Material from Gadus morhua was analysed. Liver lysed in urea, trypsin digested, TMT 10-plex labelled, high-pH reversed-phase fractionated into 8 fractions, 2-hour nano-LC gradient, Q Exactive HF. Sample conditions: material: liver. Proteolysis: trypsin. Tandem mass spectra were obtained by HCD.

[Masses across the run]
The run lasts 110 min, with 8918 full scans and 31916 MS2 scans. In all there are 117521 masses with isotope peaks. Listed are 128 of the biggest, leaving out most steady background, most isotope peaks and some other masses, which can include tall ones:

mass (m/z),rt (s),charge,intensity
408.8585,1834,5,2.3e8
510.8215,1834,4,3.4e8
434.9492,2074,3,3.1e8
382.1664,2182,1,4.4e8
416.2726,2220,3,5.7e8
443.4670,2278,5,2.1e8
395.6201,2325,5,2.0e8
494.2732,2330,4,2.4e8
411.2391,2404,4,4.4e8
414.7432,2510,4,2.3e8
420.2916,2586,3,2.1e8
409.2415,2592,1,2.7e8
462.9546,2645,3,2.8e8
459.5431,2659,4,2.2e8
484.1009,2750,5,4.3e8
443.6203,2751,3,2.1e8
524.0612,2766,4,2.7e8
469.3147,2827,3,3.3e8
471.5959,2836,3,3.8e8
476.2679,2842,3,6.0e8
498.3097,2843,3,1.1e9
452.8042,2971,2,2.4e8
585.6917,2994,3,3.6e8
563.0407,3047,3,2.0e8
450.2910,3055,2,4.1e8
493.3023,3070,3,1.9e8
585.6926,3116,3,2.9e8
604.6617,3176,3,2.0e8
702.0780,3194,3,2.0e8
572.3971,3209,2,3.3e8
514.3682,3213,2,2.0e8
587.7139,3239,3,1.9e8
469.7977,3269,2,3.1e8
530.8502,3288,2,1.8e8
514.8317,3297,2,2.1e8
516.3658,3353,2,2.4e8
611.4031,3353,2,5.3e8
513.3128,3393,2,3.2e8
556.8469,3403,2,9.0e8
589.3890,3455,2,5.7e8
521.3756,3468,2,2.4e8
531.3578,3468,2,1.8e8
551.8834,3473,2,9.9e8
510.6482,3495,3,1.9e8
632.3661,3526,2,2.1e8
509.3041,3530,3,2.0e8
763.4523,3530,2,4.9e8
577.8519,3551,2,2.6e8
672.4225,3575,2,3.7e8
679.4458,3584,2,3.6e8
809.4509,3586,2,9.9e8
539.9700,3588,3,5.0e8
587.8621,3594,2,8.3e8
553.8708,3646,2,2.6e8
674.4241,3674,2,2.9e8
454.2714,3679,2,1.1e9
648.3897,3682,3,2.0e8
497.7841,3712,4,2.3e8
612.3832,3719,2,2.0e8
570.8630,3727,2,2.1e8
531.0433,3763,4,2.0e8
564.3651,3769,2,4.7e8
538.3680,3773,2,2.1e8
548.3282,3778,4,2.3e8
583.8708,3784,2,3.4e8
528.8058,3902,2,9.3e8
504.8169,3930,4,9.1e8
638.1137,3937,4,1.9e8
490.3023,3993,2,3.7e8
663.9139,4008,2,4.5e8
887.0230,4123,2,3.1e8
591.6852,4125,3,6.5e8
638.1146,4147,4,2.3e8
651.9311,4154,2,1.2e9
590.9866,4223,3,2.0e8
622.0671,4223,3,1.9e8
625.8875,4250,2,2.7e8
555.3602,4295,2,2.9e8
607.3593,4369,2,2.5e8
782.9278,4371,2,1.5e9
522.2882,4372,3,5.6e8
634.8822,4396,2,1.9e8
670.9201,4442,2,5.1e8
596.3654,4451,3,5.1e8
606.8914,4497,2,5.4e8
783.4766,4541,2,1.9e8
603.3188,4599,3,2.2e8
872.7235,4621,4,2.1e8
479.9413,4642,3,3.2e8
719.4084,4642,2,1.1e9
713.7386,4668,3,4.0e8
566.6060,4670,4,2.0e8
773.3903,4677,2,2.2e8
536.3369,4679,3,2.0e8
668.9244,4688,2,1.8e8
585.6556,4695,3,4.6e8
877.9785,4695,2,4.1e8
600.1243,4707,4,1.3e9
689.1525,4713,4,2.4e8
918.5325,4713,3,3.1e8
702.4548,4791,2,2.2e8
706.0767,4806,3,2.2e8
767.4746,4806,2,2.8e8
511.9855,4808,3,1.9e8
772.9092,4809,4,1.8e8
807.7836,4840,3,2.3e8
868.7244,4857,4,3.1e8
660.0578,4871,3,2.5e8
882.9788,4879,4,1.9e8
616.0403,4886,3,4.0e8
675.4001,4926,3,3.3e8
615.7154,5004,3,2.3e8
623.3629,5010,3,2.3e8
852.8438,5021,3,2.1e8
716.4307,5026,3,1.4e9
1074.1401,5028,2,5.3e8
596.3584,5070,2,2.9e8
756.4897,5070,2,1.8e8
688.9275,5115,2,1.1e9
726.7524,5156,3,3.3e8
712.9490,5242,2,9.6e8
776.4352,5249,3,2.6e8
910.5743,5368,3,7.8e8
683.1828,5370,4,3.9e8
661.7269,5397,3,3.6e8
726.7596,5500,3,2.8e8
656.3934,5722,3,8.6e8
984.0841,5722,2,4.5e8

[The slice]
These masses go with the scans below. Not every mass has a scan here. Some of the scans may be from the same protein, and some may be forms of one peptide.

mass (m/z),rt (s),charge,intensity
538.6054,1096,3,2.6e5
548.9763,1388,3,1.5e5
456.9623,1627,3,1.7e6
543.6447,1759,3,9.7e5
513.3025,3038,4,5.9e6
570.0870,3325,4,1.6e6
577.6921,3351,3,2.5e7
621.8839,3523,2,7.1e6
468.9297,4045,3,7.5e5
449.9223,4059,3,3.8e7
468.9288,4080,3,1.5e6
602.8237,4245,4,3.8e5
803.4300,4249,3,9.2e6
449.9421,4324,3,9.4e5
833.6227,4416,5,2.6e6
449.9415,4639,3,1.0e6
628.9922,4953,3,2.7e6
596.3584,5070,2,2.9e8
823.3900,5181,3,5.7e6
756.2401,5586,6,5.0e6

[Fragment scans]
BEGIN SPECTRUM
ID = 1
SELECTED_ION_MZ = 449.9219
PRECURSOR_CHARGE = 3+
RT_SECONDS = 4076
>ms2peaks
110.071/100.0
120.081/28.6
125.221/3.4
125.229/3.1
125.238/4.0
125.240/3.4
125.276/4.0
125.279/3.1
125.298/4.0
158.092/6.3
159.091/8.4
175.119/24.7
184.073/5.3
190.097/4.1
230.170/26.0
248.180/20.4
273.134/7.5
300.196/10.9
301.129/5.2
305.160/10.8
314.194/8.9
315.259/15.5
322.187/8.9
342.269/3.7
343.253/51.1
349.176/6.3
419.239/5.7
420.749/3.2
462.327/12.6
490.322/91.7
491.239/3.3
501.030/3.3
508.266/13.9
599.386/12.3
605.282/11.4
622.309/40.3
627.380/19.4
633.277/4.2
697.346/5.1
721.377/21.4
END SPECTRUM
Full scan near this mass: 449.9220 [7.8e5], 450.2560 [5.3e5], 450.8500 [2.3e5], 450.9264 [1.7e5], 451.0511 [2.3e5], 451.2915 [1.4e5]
What each peak is: immonium H = 110.071, b2 = 490.322, b1 = 343.253, y4 = 622.309, immonium F = 120.081, whole tag = 230.170, y1 = 175.119, y5 = 721.377, b3 = 627.380, a1 = 315.259, y3 = 508.266, a2 = 462.327, a3 = 599.386, y4-NH3 = 605.282, y2-NH3 = 305.160, y2 = 322.187, b3 2+ = 314.194, immonium W = 159.091, int NW-CO = 273.134, y1-NH3 = 158.092, int NW = 301.129, y3-NH3 = 491.239, b5 2+ = 420.749
Likeliest peptide: (tmt)-IFHVNWFR, 99%
Protein: phosphoenolpyruvate carboxykinase (GTP) (A0A8C5AM35)

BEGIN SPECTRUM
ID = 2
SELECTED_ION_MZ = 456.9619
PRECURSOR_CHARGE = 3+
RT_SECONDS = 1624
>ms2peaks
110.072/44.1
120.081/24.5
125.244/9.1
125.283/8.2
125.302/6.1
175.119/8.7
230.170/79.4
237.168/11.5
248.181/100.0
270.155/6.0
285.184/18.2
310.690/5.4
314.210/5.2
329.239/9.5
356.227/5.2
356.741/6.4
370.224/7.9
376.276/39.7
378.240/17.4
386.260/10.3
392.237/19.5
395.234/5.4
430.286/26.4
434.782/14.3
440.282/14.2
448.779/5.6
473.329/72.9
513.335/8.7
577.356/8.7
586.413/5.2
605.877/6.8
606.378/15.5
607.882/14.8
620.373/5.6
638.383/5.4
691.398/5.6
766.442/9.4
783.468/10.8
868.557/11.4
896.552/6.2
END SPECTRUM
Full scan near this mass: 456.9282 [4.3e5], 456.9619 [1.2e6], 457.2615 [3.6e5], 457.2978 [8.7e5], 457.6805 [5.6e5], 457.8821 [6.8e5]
What each peak is: whole tag = 230.170, y2 = 473.329, y1 = 376.276, b5 2+ = 392.237, b2-NH3 = 440.282, y2 2+ = 237.168, a6 = 868.557, b5 = 783.468, b5-NH3 = 766.442, b6 = 896.552, b6 2+ = 448.779, b4-NH3 = 638.383, y3 = 586.413
Likeliest peptide: (tmt)-RAPTQLPK(tmt), 90%
Protein: phosphoenolpyruvate carboxykinase (GTP) (A0A8C5AM35)

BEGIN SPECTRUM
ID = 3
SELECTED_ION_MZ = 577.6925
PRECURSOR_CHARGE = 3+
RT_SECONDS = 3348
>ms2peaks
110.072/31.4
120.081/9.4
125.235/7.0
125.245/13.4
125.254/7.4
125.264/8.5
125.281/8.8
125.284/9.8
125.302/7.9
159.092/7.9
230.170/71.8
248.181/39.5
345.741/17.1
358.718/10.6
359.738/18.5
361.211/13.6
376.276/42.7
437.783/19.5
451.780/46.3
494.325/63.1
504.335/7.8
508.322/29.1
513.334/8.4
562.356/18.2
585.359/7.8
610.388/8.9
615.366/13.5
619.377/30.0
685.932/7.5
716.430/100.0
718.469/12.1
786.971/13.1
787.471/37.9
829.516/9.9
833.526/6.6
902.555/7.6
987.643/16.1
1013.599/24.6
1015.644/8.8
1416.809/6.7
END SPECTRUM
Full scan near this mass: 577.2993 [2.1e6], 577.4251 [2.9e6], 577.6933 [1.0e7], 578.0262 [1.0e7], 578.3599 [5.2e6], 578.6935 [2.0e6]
What each peak is: y4 = 716.430, whole tag = 230.170, b4 2+ = 451.780, y1 = 376.276, y3 = 619.377, b5 2+ = 508.322, y7 = 1013.599, b2 2+ = 359.738, y2 = 562.356, a5 = 987.643, b1 = 361.211, b2 = 718.469, y4 2+ = 358.718, y5 = 829.516, b5 = 1015.644, immonium W = 159.092, b7 2+ = 585.359, b4 = 902.555, y8 2+ = 685.932
Likeliest peptide: (tmt)-MK(tmt)PSLPGWK(tmt), 99%
Protein: phosphoenolpyruvate carboxykinase (GTP) (A0A8C5AM35)

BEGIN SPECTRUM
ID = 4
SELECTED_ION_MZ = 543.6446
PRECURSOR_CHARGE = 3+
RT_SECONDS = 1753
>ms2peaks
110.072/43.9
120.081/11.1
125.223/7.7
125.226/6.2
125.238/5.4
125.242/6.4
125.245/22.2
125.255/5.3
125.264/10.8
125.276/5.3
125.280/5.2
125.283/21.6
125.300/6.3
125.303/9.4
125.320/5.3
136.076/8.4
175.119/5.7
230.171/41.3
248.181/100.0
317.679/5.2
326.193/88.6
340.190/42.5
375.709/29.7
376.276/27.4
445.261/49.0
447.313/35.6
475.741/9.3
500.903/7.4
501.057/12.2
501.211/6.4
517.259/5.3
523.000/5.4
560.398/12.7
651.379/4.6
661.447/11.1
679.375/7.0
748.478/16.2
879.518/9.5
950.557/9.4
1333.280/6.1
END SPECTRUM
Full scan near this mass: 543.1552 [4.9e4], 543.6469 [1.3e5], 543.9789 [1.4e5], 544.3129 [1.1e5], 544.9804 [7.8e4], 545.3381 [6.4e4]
What each peak is: b2 = 445.261, immonium H = 110.072, b4 2+ = 340.190, whole tag = 230.171, y2 = 447.313, b5 2+ = 375.709, y1 = 376.276, y5 = 748.478, y3 = 560.398, y4 = 661.447, y6 = 879.518, y7 = 950.557, b7-H2O 2+ = 475.741, b4 = 679.375, a4 = 651.379
Likeliest peptide: (tmt)-TNPHAMSTIAK(tmt), 99%
Protein: phosphoenolpyruvate carboxykinase (GTP) (A0A8C5AM35)

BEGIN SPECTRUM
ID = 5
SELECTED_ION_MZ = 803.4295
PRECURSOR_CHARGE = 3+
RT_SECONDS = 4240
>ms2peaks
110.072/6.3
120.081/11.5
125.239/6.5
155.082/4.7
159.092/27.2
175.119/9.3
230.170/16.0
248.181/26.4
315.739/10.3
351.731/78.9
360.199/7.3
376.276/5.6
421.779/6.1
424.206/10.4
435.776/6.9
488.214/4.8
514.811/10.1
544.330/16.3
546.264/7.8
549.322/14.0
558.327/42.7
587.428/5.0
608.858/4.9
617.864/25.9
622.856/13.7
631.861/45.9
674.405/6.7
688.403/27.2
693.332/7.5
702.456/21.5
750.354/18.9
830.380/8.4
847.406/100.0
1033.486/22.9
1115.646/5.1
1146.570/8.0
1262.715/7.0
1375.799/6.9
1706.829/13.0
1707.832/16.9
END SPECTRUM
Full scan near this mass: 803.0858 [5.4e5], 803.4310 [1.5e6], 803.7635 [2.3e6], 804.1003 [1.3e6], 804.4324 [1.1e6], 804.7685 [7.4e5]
What each peak is: y8 = 847.406, b2 2+ = 351.731, b8 2+ = 631.861, b7 2+ = 558.327, b9 2+ = 688.403, immonium W = 159.092, y9 = 1033.486, b2 = 702.456, y7 = 750.354, y16 iso1 = 1707.832, whole tag = 230.170, b7-H2O 2+ = 549.322, b8-H2O 2+ = 622.856, y16 = 1706.829, immonium F = 120.081, y8 2+ = 424.206, b6 2+ = 514.811, y1 = 175.119, y8-NH3 = 830.380, y10 = 1146.570, y5 = 546.264, y6 = 693.332, y3 = 360.199, b8 = 1262.715, b4 2+ = 435.776, b9 = 1375.799, b7 = 1115.646, b1 = 587.428, int PGFGE = 488.214, int PG = 155.082
Likeliest peptide: (tmt)-K(tmt)DPATGSFLWPGFGENAR, 99%
Protein: phosphoenolpyruvate carboxykinase (GTP) (A0A8C5AM35)

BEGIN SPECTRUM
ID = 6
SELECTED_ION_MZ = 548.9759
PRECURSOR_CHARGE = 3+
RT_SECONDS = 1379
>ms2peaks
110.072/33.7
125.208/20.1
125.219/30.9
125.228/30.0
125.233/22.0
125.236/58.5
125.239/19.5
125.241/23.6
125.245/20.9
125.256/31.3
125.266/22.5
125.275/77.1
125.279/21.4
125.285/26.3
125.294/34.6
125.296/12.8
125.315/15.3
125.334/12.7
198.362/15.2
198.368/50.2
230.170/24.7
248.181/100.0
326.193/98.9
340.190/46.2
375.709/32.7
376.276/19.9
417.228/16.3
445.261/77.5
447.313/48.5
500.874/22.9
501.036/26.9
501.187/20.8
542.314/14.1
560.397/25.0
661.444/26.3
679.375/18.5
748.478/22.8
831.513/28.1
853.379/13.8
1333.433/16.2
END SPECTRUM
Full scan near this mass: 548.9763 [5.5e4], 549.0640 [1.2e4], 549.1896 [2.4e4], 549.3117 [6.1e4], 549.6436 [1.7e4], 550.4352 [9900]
Relative to scan 4, the neutral mass is about 15.99 Da heavier. Shared peaks include that scan's b4, b4 2+, b5 2+, y1, y2, y3, y4 and y5.
What each peak is: b2 = 445.261, y2 = 447.313, b4 2+ = 340.190, immonium H = 110.072, b5 2+ = 375.709, y6-CH4SO = 831.513, y4 = 661.444, y3 = 560.397, whole tag = 230.170, y5 = 748.478, y1 = 376.276, b4 = 679.375, b3 = 542.314
Likeliest peptide: (tmt)-TNPHAM(ox)STIAK(tmt), 99%
Protein: phosphoenolpyruvate carboxykinase (GTP) (A0A8C5AM35)

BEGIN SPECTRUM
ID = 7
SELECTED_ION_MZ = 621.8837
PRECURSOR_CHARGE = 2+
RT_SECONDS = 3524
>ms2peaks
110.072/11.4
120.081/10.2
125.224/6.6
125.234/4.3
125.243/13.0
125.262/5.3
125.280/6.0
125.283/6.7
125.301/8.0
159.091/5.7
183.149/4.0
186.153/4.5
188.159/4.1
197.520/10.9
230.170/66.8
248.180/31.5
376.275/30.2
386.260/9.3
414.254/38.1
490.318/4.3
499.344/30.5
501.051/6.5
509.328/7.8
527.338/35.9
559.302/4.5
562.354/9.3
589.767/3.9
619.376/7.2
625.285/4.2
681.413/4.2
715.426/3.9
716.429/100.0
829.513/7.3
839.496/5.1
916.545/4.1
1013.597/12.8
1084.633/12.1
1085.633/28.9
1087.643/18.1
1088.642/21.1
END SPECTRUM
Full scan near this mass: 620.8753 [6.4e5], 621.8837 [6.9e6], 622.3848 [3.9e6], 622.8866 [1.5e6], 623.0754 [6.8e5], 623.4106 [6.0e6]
Compared with scan 3, the neutral mass is about 488.30 Da lighter. Recurring here: scan 3's y1, y2, y3, y4 and y5. Moved by the same mass: scan 3's b4 to 414.254 (b2 here), b5 to 527.338 (b3 here).
What each peak is: y4 = 716.429, whole tag = 230.170, b2 = 414.254, b3 = 527.338, a3 = 499.344, y1 = 376.275, y2 = 562.354, a2 = 386.260, b3-H2O = 509.328, y5 = 829.513, y3 = 619.376, immonium W = 159.091, b5 = 681.413, y6 = 916.545
Likeliest peptide: (tmt)-PSLPGWK(tmt), 99%
Protein: phosphoenolpyruvate carboxykinase (GTP) (A0A8C5AM35)

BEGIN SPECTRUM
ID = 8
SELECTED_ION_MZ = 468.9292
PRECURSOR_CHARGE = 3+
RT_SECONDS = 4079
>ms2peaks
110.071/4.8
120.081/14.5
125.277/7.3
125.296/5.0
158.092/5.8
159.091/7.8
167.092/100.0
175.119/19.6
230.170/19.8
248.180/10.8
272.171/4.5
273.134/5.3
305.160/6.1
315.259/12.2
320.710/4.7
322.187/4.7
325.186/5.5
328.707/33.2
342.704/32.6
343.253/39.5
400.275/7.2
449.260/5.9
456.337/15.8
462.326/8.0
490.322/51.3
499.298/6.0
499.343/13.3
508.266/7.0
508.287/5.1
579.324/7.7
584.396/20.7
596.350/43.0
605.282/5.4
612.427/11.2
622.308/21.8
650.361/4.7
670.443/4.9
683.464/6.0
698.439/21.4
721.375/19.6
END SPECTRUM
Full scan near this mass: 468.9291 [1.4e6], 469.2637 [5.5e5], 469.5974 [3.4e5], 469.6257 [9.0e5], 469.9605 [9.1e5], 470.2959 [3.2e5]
Compared with scan 1, this peptide measures about 57.02 Da heavier. Shared peaks include that scan's b1, b2, y1, y2, y3, y4 and y5. Shifted by that mass, divided by the ion's charge: scan 1's b3 2+ to 342.704, b5 2+ to 449.260.
What each peak is: b2 = 490.322, b1 = 343.253, b3 2+ = 342.704, y4 = 622.308, whole tag = 230.170, y1 = 175.119, y5 = 721.375, immonium F = 120.081, a1 = 315.259, a2 = 462.326, immonium W = 159.091, y3 = 508.266, y2-NH3 = 305.160, b5 2+ = 449.260, y1-NH3 = 158.092, y4-NH3 = 605.282, immonium H = 110.071, y2 = 322.187
Likeliest peptide: (tmt)-IFH(cam)VNWFR, 90%
Protein: phosphoenolpyruvate carboxykinase (GTP) (A0A8C5AM35)

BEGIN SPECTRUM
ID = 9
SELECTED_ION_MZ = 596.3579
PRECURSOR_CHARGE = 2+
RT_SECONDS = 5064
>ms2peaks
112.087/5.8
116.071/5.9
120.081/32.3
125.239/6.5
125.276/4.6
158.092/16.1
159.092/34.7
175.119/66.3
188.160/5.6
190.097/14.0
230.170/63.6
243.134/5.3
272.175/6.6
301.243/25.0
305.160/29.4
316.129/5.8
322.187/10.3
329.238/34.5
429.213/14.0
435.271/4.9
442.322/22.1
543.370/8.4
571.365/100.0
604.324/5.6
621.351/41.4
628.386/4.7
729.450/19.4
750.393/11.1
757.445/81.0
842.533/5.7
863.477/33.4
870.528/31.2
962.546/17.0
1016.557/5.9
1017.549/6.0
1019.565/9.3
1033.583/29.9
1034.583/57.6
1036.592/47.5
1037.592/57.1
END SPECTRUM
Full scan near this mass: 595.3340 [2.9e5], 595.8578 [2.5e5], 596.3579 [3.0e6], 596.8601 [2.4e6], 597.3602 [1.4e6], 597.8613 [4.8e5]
What each peak is: b3 = 571.365, b4 = 757.445, y1 = 175.119, whole tag = 230.170, y4 = 621.351, immonium W = 159.092, b1 = 329.238, y6 = 863.477, immonium F = 120.081, b5 = 870.528, y2-NH3 = 305.160, a1 = 301.243, b2 = 442.322, a4 = 729.450, y1-NH3 = 158.092, int LEW = 429.213, y5 = 750.393, y2 = 322.187, a3 = 543.370, immonium R-NH3 = 112.087, int EW = 316.129, a5 = 842.533, y4-NH3 = 604.324, int LE = 243.134, y3 = 435.271
Likeliest peptide: (tmt)-VLEWIFR, 99%
Protein: phosphoenolpyruvate carboxykinase (GTP) (A0A8C5AM35)

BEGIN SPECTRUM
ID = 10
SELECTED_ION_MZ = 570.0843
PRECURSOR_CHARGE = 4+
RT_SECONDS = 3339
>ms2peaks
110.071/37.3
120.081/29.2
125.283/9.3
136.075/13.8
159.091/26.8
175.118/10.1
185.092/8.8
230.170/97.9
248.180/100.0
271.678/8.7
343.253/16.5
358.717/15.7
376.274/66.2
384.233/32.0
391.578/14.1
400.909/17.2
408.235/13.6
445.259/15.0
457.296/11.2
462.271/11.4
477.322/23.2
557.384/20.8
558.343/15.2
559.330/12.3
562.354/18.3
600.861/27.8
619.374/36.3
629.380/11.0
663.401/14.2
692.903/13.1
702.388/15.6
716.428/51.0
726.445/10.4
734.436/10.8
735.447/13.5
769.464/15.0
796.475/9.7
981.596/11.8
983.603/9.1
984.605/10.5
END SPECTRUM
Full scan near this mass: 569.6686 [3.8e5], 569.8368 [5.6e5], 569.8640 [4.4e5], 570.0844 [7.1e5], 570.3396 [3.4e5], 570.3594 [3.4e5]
Against scan 3, the neutral mass is about 546.25 Da heavier. Recurring here: that scan's y1, y2, y3, y4 and y4 2+.
What each peak is: whole tag = 230.170, y1 = 376.274, y4 = 716.428, y3 = 619.374, immonium W = 159.091, y2 = 562.354, y4 2+ = 358.717, b3 = 558.343, b2 = 445.259, b4 = 629.380
Likeliest peptide: (tmt)-TNLAM(ox)MK(tmt)PSLPGWK(tmt), 55% or (tmt)-TNLAMM(ox)K(tmt)PSLPGWK(tmt), 45%
Protein: phosphoenolpyruvate carboxykinase (GTP) (A0A8C5AM35)

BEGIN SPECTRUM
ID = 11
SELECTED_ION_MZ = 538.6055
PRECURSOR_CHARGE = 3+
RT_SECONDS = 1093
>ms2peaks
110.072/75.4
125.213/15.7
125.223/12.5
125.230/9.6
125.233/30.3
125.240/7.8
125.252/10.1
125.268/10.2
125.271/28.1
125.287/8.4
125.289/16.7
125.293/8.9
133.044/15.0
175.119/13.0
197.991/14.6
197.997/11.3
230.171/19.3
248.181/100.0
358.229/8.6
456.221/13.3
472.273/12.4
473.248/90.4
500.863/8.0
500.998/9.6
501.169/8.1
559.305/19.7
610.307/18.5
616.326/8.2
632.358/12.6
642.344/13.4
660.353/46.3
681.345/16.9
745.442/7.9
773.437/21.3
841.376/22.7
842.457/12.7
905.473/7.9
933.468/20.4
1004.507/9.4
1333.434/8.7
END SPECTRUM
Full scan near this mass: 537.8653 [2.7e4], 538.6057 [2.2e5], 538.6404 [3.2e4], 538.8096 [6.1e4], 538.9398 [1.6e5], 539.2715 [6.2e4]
What each peak is: y4 = 473.248, immonium H = 110.072, b5 = 660.353, y7 = 841.376, b6 = 773.437, b7 = 933.468, b4 = 559.305, whole tag = 230.171, y5 = 610.307, y6 = 681.345, immonium C(cam) = 133.044, b5-H2O = 642.344, y4-NH3 = 456.221, y1 = 175.119, a5 = 632.358, b3 = 472.273, b8 = 1004.507, b1 = 358.229, a7 = 905.473, a6 = 745.442
Likeliest peptide: (tmt)-QGGSTLC(cam)AHPNSR, 99%
Protein: phosphoenolpyruvate carboxykinase (GTP) (A0A8C5AM35)

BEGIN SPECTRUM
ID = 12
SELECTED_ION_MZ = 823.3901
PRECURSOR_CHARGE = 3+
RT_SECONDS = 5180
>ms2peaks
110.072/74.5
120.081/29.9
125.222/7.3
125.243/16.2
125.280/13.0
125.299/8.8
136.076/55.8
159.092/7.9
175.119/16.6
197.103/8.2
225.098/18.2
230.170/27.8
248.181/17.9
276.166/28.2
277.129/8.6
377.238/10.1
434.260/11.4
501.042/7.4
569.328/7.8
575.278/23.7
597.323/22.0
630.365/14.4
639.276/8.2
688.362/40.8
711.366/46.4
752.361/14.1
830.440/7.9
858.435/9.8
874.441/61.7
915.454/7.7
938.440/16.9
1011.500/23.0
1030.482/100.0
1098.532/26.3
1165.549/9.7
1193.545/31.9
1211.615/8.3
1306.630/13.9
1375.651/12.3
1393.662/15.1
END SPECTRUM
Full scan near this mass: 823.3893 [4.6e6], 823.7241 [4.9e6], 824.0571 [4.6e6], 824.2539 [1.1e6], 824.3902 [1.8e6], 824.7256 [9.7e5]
What each peak is: b7 = 1030.482, immonium H = 110.072, y7-CH4SO = 874.441, immonium Y = 136.076, b4 = 711.366, y6-CH4SO = 688.362, b8 = 1193.545, immonium F = 120.081, y2 = 276.166, whole tag = 230.170, y9-CH4SO = 1098.532, y5-CH4SO = 575.278, y8-CH4SO = 1011.500, b3 = 597.323, int SH = 225.098, y7 = 938.440, y1 = 175.119, b10 = 1393.662, y6 = 752.361, b9 = 1306.630, b10-H2O = 1375.651, b2 = 434.260, b1 = 377.238, b5 = 858.435, a8 = 1165.549, y10-CH4SO = 1211.615, int SH-CO = 197.103, y5 = 639.276, a5 = 830.440, immonium W = 159.092, a3 = 569.328, b6 = 915.454
Likeliest peptide: (tmt)-FGYNFGDYLSHWLSM(ox)ETR, 99%
Protein: phosphoenolpyruvate carboxykinase (GTP) (A0A8C5AM35)

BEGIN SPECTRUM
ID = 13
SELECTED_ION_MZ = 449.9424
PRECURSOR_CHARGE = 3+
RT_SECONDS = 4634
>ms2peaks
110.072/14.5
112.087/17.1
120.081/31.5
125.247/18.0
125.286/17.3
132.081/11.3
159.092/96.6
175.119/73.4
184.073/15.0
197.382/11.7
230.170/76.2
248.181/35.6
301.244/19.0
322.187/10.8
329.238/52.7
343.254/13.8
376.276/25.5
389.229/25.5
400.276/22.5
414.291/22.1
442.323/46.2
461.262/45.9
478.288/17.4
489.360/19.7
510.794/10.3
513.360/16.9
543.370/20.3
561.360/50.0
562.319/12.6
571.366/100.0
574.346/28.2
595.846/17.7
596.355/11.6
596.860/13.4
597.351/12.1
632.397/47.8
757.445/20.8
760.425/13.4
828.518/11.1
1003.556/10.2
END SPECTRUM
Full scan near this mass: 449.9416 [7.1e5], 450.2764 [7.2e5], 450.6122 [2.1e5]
Against scan 9, the neutral mass is about 156.10 Da heavier. The peaks in common include that scan's b1, b2, b3, b4 and y1. Shifted by that mass: that scan's y2 to 478.288 (y3 here).
What each peak is: b3 = 571.366, immonium W = 159.092, whole tag = 230.170, y1 = 175.119, b1 = 329.238, b2 = 442.323, y3-NH3 = 461.262, immonium F = 120.081, y4-NH3 = 574.346, y5 2+ = 389.229, b4 = 757.445, a3 = 543.370, a1 = 301.244, y3 = 478.288, immonium R-NH3 = 112.087, y5-NH3 = 760.425
Likeliest peptide: (tmt)-VLEWIFRR, 99%
Protein: phosphoenolpyruvate carboxykinase (GTP) (A0A8C5AM35)

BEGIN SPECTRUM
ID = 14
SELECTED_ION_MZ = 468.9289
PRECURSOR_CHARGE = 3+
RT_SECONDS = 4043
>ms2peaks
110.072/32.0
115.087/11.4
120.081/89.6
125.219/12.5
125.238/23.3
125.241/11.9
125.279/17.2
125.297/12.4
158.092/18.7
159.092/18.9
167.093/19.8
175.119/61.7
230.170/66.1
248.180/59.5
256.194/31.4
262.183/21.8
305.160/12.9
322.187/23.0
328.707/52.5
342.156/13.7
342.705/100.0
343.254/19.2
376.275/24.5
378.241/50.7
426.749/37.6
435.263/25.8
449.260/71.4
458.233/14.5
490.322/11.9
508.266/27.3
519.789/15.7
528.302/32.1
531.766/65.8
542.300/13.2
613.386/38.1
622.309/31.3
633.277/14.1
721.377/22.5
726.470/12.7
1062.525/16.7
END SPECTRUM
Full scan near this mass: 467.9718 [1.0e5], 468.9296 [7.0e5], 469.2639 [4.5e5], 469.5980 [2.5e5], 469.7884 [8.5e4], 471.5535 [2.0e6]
Same precursor as scan 8. Recurring here: that scan's b2, b3 2+, b5 2+, y1, y2, y3, y4 and y5.
What each peak is: b3 2+ = 342.705, immonium F = 120.081, b5 2+ = 449.260, whole tag = 230.170, y7 2+ = 531.766, y1 = 175.119, immonium H = 110.072, y4 = 622.309, y3 = 508.266, y2 = 322.187, y5 = 721.377, b1 = 343.254, immonium W = 159.092, y1-NH3 = 158.092, y7 = 1062.525, y6 2+ = 458.233, int FH(cam) = 342.156, b6 2+ = 542.300, y2-NH3 = 305.160, b2 = 490.322
Likeliest peptide: (tmt)-IFH(cam)VNWFR, 90%
Protein: phosphoenolpyruvate carboxykinase (GTP) (A0A8C5AM35)

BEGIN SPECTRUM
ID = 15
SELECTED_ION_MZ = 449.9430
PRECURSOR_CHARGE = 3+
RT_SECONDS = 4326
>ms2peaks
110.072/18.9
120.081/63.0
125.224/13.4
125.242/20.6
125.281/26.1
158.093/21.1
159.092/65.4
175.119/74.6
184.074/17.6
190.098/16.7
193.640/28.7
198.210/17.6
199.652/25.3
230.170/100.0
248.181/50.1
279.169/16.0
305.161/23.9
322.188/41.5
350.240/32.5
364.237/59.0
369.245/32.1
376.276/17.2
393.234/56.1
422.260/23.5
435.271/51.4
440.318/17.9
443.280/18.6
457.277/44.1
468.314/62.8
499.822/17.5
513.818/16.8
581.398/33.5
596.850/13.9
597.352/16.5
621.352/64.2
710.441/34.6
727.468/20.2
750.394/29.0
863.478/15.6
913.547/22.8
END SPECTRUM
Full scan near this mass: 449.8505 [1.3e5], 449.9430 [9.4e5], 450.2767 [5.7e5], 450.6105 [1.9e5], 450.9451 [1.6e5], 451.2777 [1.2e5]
Against scan 9, this peptide measures about 156.11 Da heavier. Shared peaks include that scan's y1, y2, y3, y4, y5 and y6. Moved by the same mass: scan 9's b3 to 727.468 (b4 here), b4 to 913.547 (b5 here).
What each peak is: whole tag = 230.170, y1 = 175.119, immonium W = 159.092, y4 = 621.352, immonium F = 120.081, b2-NH3 = 468.314, b4 2+ = 364.237, y3 = 435.271, b5 2+ = 457.277, y2 = 322.188, b4-NH3 = 710.441, b3-NH3 = 581.398, y5 = 750.394, b1 2+ = 193.640, y2-NH3 = 305.161, b5 = 913.547, y1-NH3 = 158.093, b4 = 727.468, b6 2+ = 513.818, y6 = 863.478
Likeliest peptide: (tmt)-RVLEWIFR, 99%
Protein: phosphoenolpyruvate carboxykinase (GTP) (A0A8C5AM35)

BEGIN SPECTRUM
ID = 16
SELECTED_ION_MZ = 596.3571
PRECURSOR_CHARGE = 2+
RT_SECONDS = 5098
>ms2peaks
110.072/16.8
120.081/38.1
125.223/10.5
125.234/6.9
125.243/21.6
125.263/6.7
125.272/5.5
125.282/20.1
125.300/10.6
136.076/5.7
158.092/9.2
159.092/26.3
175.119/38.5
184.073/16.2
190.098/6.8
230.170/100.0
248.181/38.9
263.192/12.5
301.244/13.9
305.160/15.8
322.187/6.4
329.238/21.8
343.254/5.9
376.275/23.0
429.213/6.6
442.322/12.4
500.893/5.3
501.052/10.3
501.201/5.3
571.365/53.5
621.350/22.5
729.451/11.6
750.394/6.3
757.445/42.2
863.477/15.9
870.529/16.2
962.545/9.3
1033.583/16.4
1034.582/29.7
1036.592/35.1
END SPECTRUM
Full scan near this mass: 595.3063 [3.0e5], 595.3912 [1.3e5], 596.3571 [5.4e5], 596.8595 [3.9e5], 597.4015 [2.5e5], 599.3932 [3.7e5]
The same precursor as scan 9. Shared peaks include scan 9's b3, b4, b5, y1, y2, y4, y5 and y6.
What each peak is: whole tag = 230.170, b3 = 571.365, b4 = 757.445, y1 = 175.119, immonium F = 120.081, immonium W = 159.092, y4 = 621.350, b1 = 329.238, b5 = 870.529, y6 = 863.477, y2-NH3 = 305.160, a1 = 301.244, b2 = 442.322, a4 = 729.451, y1-NH3 = 158.092, int LEW = 429.213, y2 = 322.187, y5 = 750.394
Likeliest peptide: (tmt)-VLEWIFR, 99%
Protein: phosphoenolpyruvate carboxykinase (GTP) (A0A8C5AM35)

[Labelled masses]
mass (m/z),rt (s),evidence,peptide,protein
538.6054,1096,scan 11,(tmt)-QGGSTLC(cam)AHPNSR,phosphoenolpyruvate carboxykinase (GTP) (A0A8C5AM35)
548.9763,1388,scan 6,(tmt)-TNPHAM(ox)STIAK(tmt),phosphoenolpyruvate carboxykinase (GTP) (A0A8C5AM35)
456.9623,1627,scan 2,(tmt)-RAPTQLPK(tmt),phosphoenolpyruvate carboxykinase (GTP) (A0A8C5AM35)
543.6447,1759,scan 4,(tmt)-TNPHAMSTIAK(tmt),phosphoenolpyruvate carboxykinase (GTP) (A0A8C5AM35)
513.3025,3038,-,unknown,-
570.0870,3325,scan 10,(tmt)-TNLAM(ox)MK(tmt)PSLPGWK(tmt) (site uncertain),phosphoenolpyruvate carboxykinase (GTP) (A0A8C5AM35)
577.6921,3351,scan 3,(tmt)-MK(tmt)PSLPGWK(tmt),phosphoenolpyruvate carboxykinase (GTP) (A0A8C5AM35)
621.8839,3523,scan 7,(tmt)-PSLPGWK(tmt),phosphoenolpyruvate carboxykinase (GTP) (A0A8C5AM35)
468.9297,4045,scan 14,(tmt)-IFH(cam)VNWFR,phosphoenolpyruvate carboxykinase (GTP) (A0A8C5AM35)
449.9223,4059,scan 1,(tmt)-IFHVNWFR,phosphoenolpyruvate carboxykinase (GTP) (A0A8C5AM35)
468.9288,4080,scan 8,(tmt)-IFH(cam)VNWFR,phosphoenolpyruvate carboxykinase (GTP) (A0A8C5AM35)
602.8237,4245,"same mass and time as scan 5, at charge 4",(tmt)-K(tmt)DPATGSFLWPGFGENAR,phosphoenolpyruvate carboxykinase (GTP) (A0A8C5AM35)
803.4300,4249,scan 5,(tmt)-K(tmt)DPATGSFLWPGFGENAR,phosphoenolpyruvate carboxykinase (GTP) (A0A8C5AM35)
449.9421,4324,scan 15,(tmt)-RVLEWIFR,phosphoenolpyruvate carboxykinase (GTP) (A0A8C5AM35)
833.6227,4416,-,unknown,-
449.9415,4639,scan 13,(tmt)-VLEWIFRR,phosphoenolpyruvate carboxykinase (GTP) (A0A8C5AM35)
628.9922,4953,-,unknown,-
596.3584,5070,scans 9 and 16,(tmt)-VLEWIFR,phosphoenolpyruvate carboxykinase (GTP) (A0A8C5AM35)
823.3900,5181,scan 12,(tmt)-FGYNFGDYLSHWLSM(ox)ETR,phosphoenolpyruvate carboxykinase (GTP) (A0A8C5AM35)
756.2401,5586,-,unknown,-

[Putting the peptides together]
- Scans 1, 2, 3, 4, 5, 6, 7, 8, 9, 10, 11, 12, 13, 14, 15 and 16: 12 peptides of phosphoenolpyruvate carboxykinase (GTP) (A0A8C5AM35). These scans cover residues 307-320, 359-369, 408-420 and 501-560 of its 642 residues.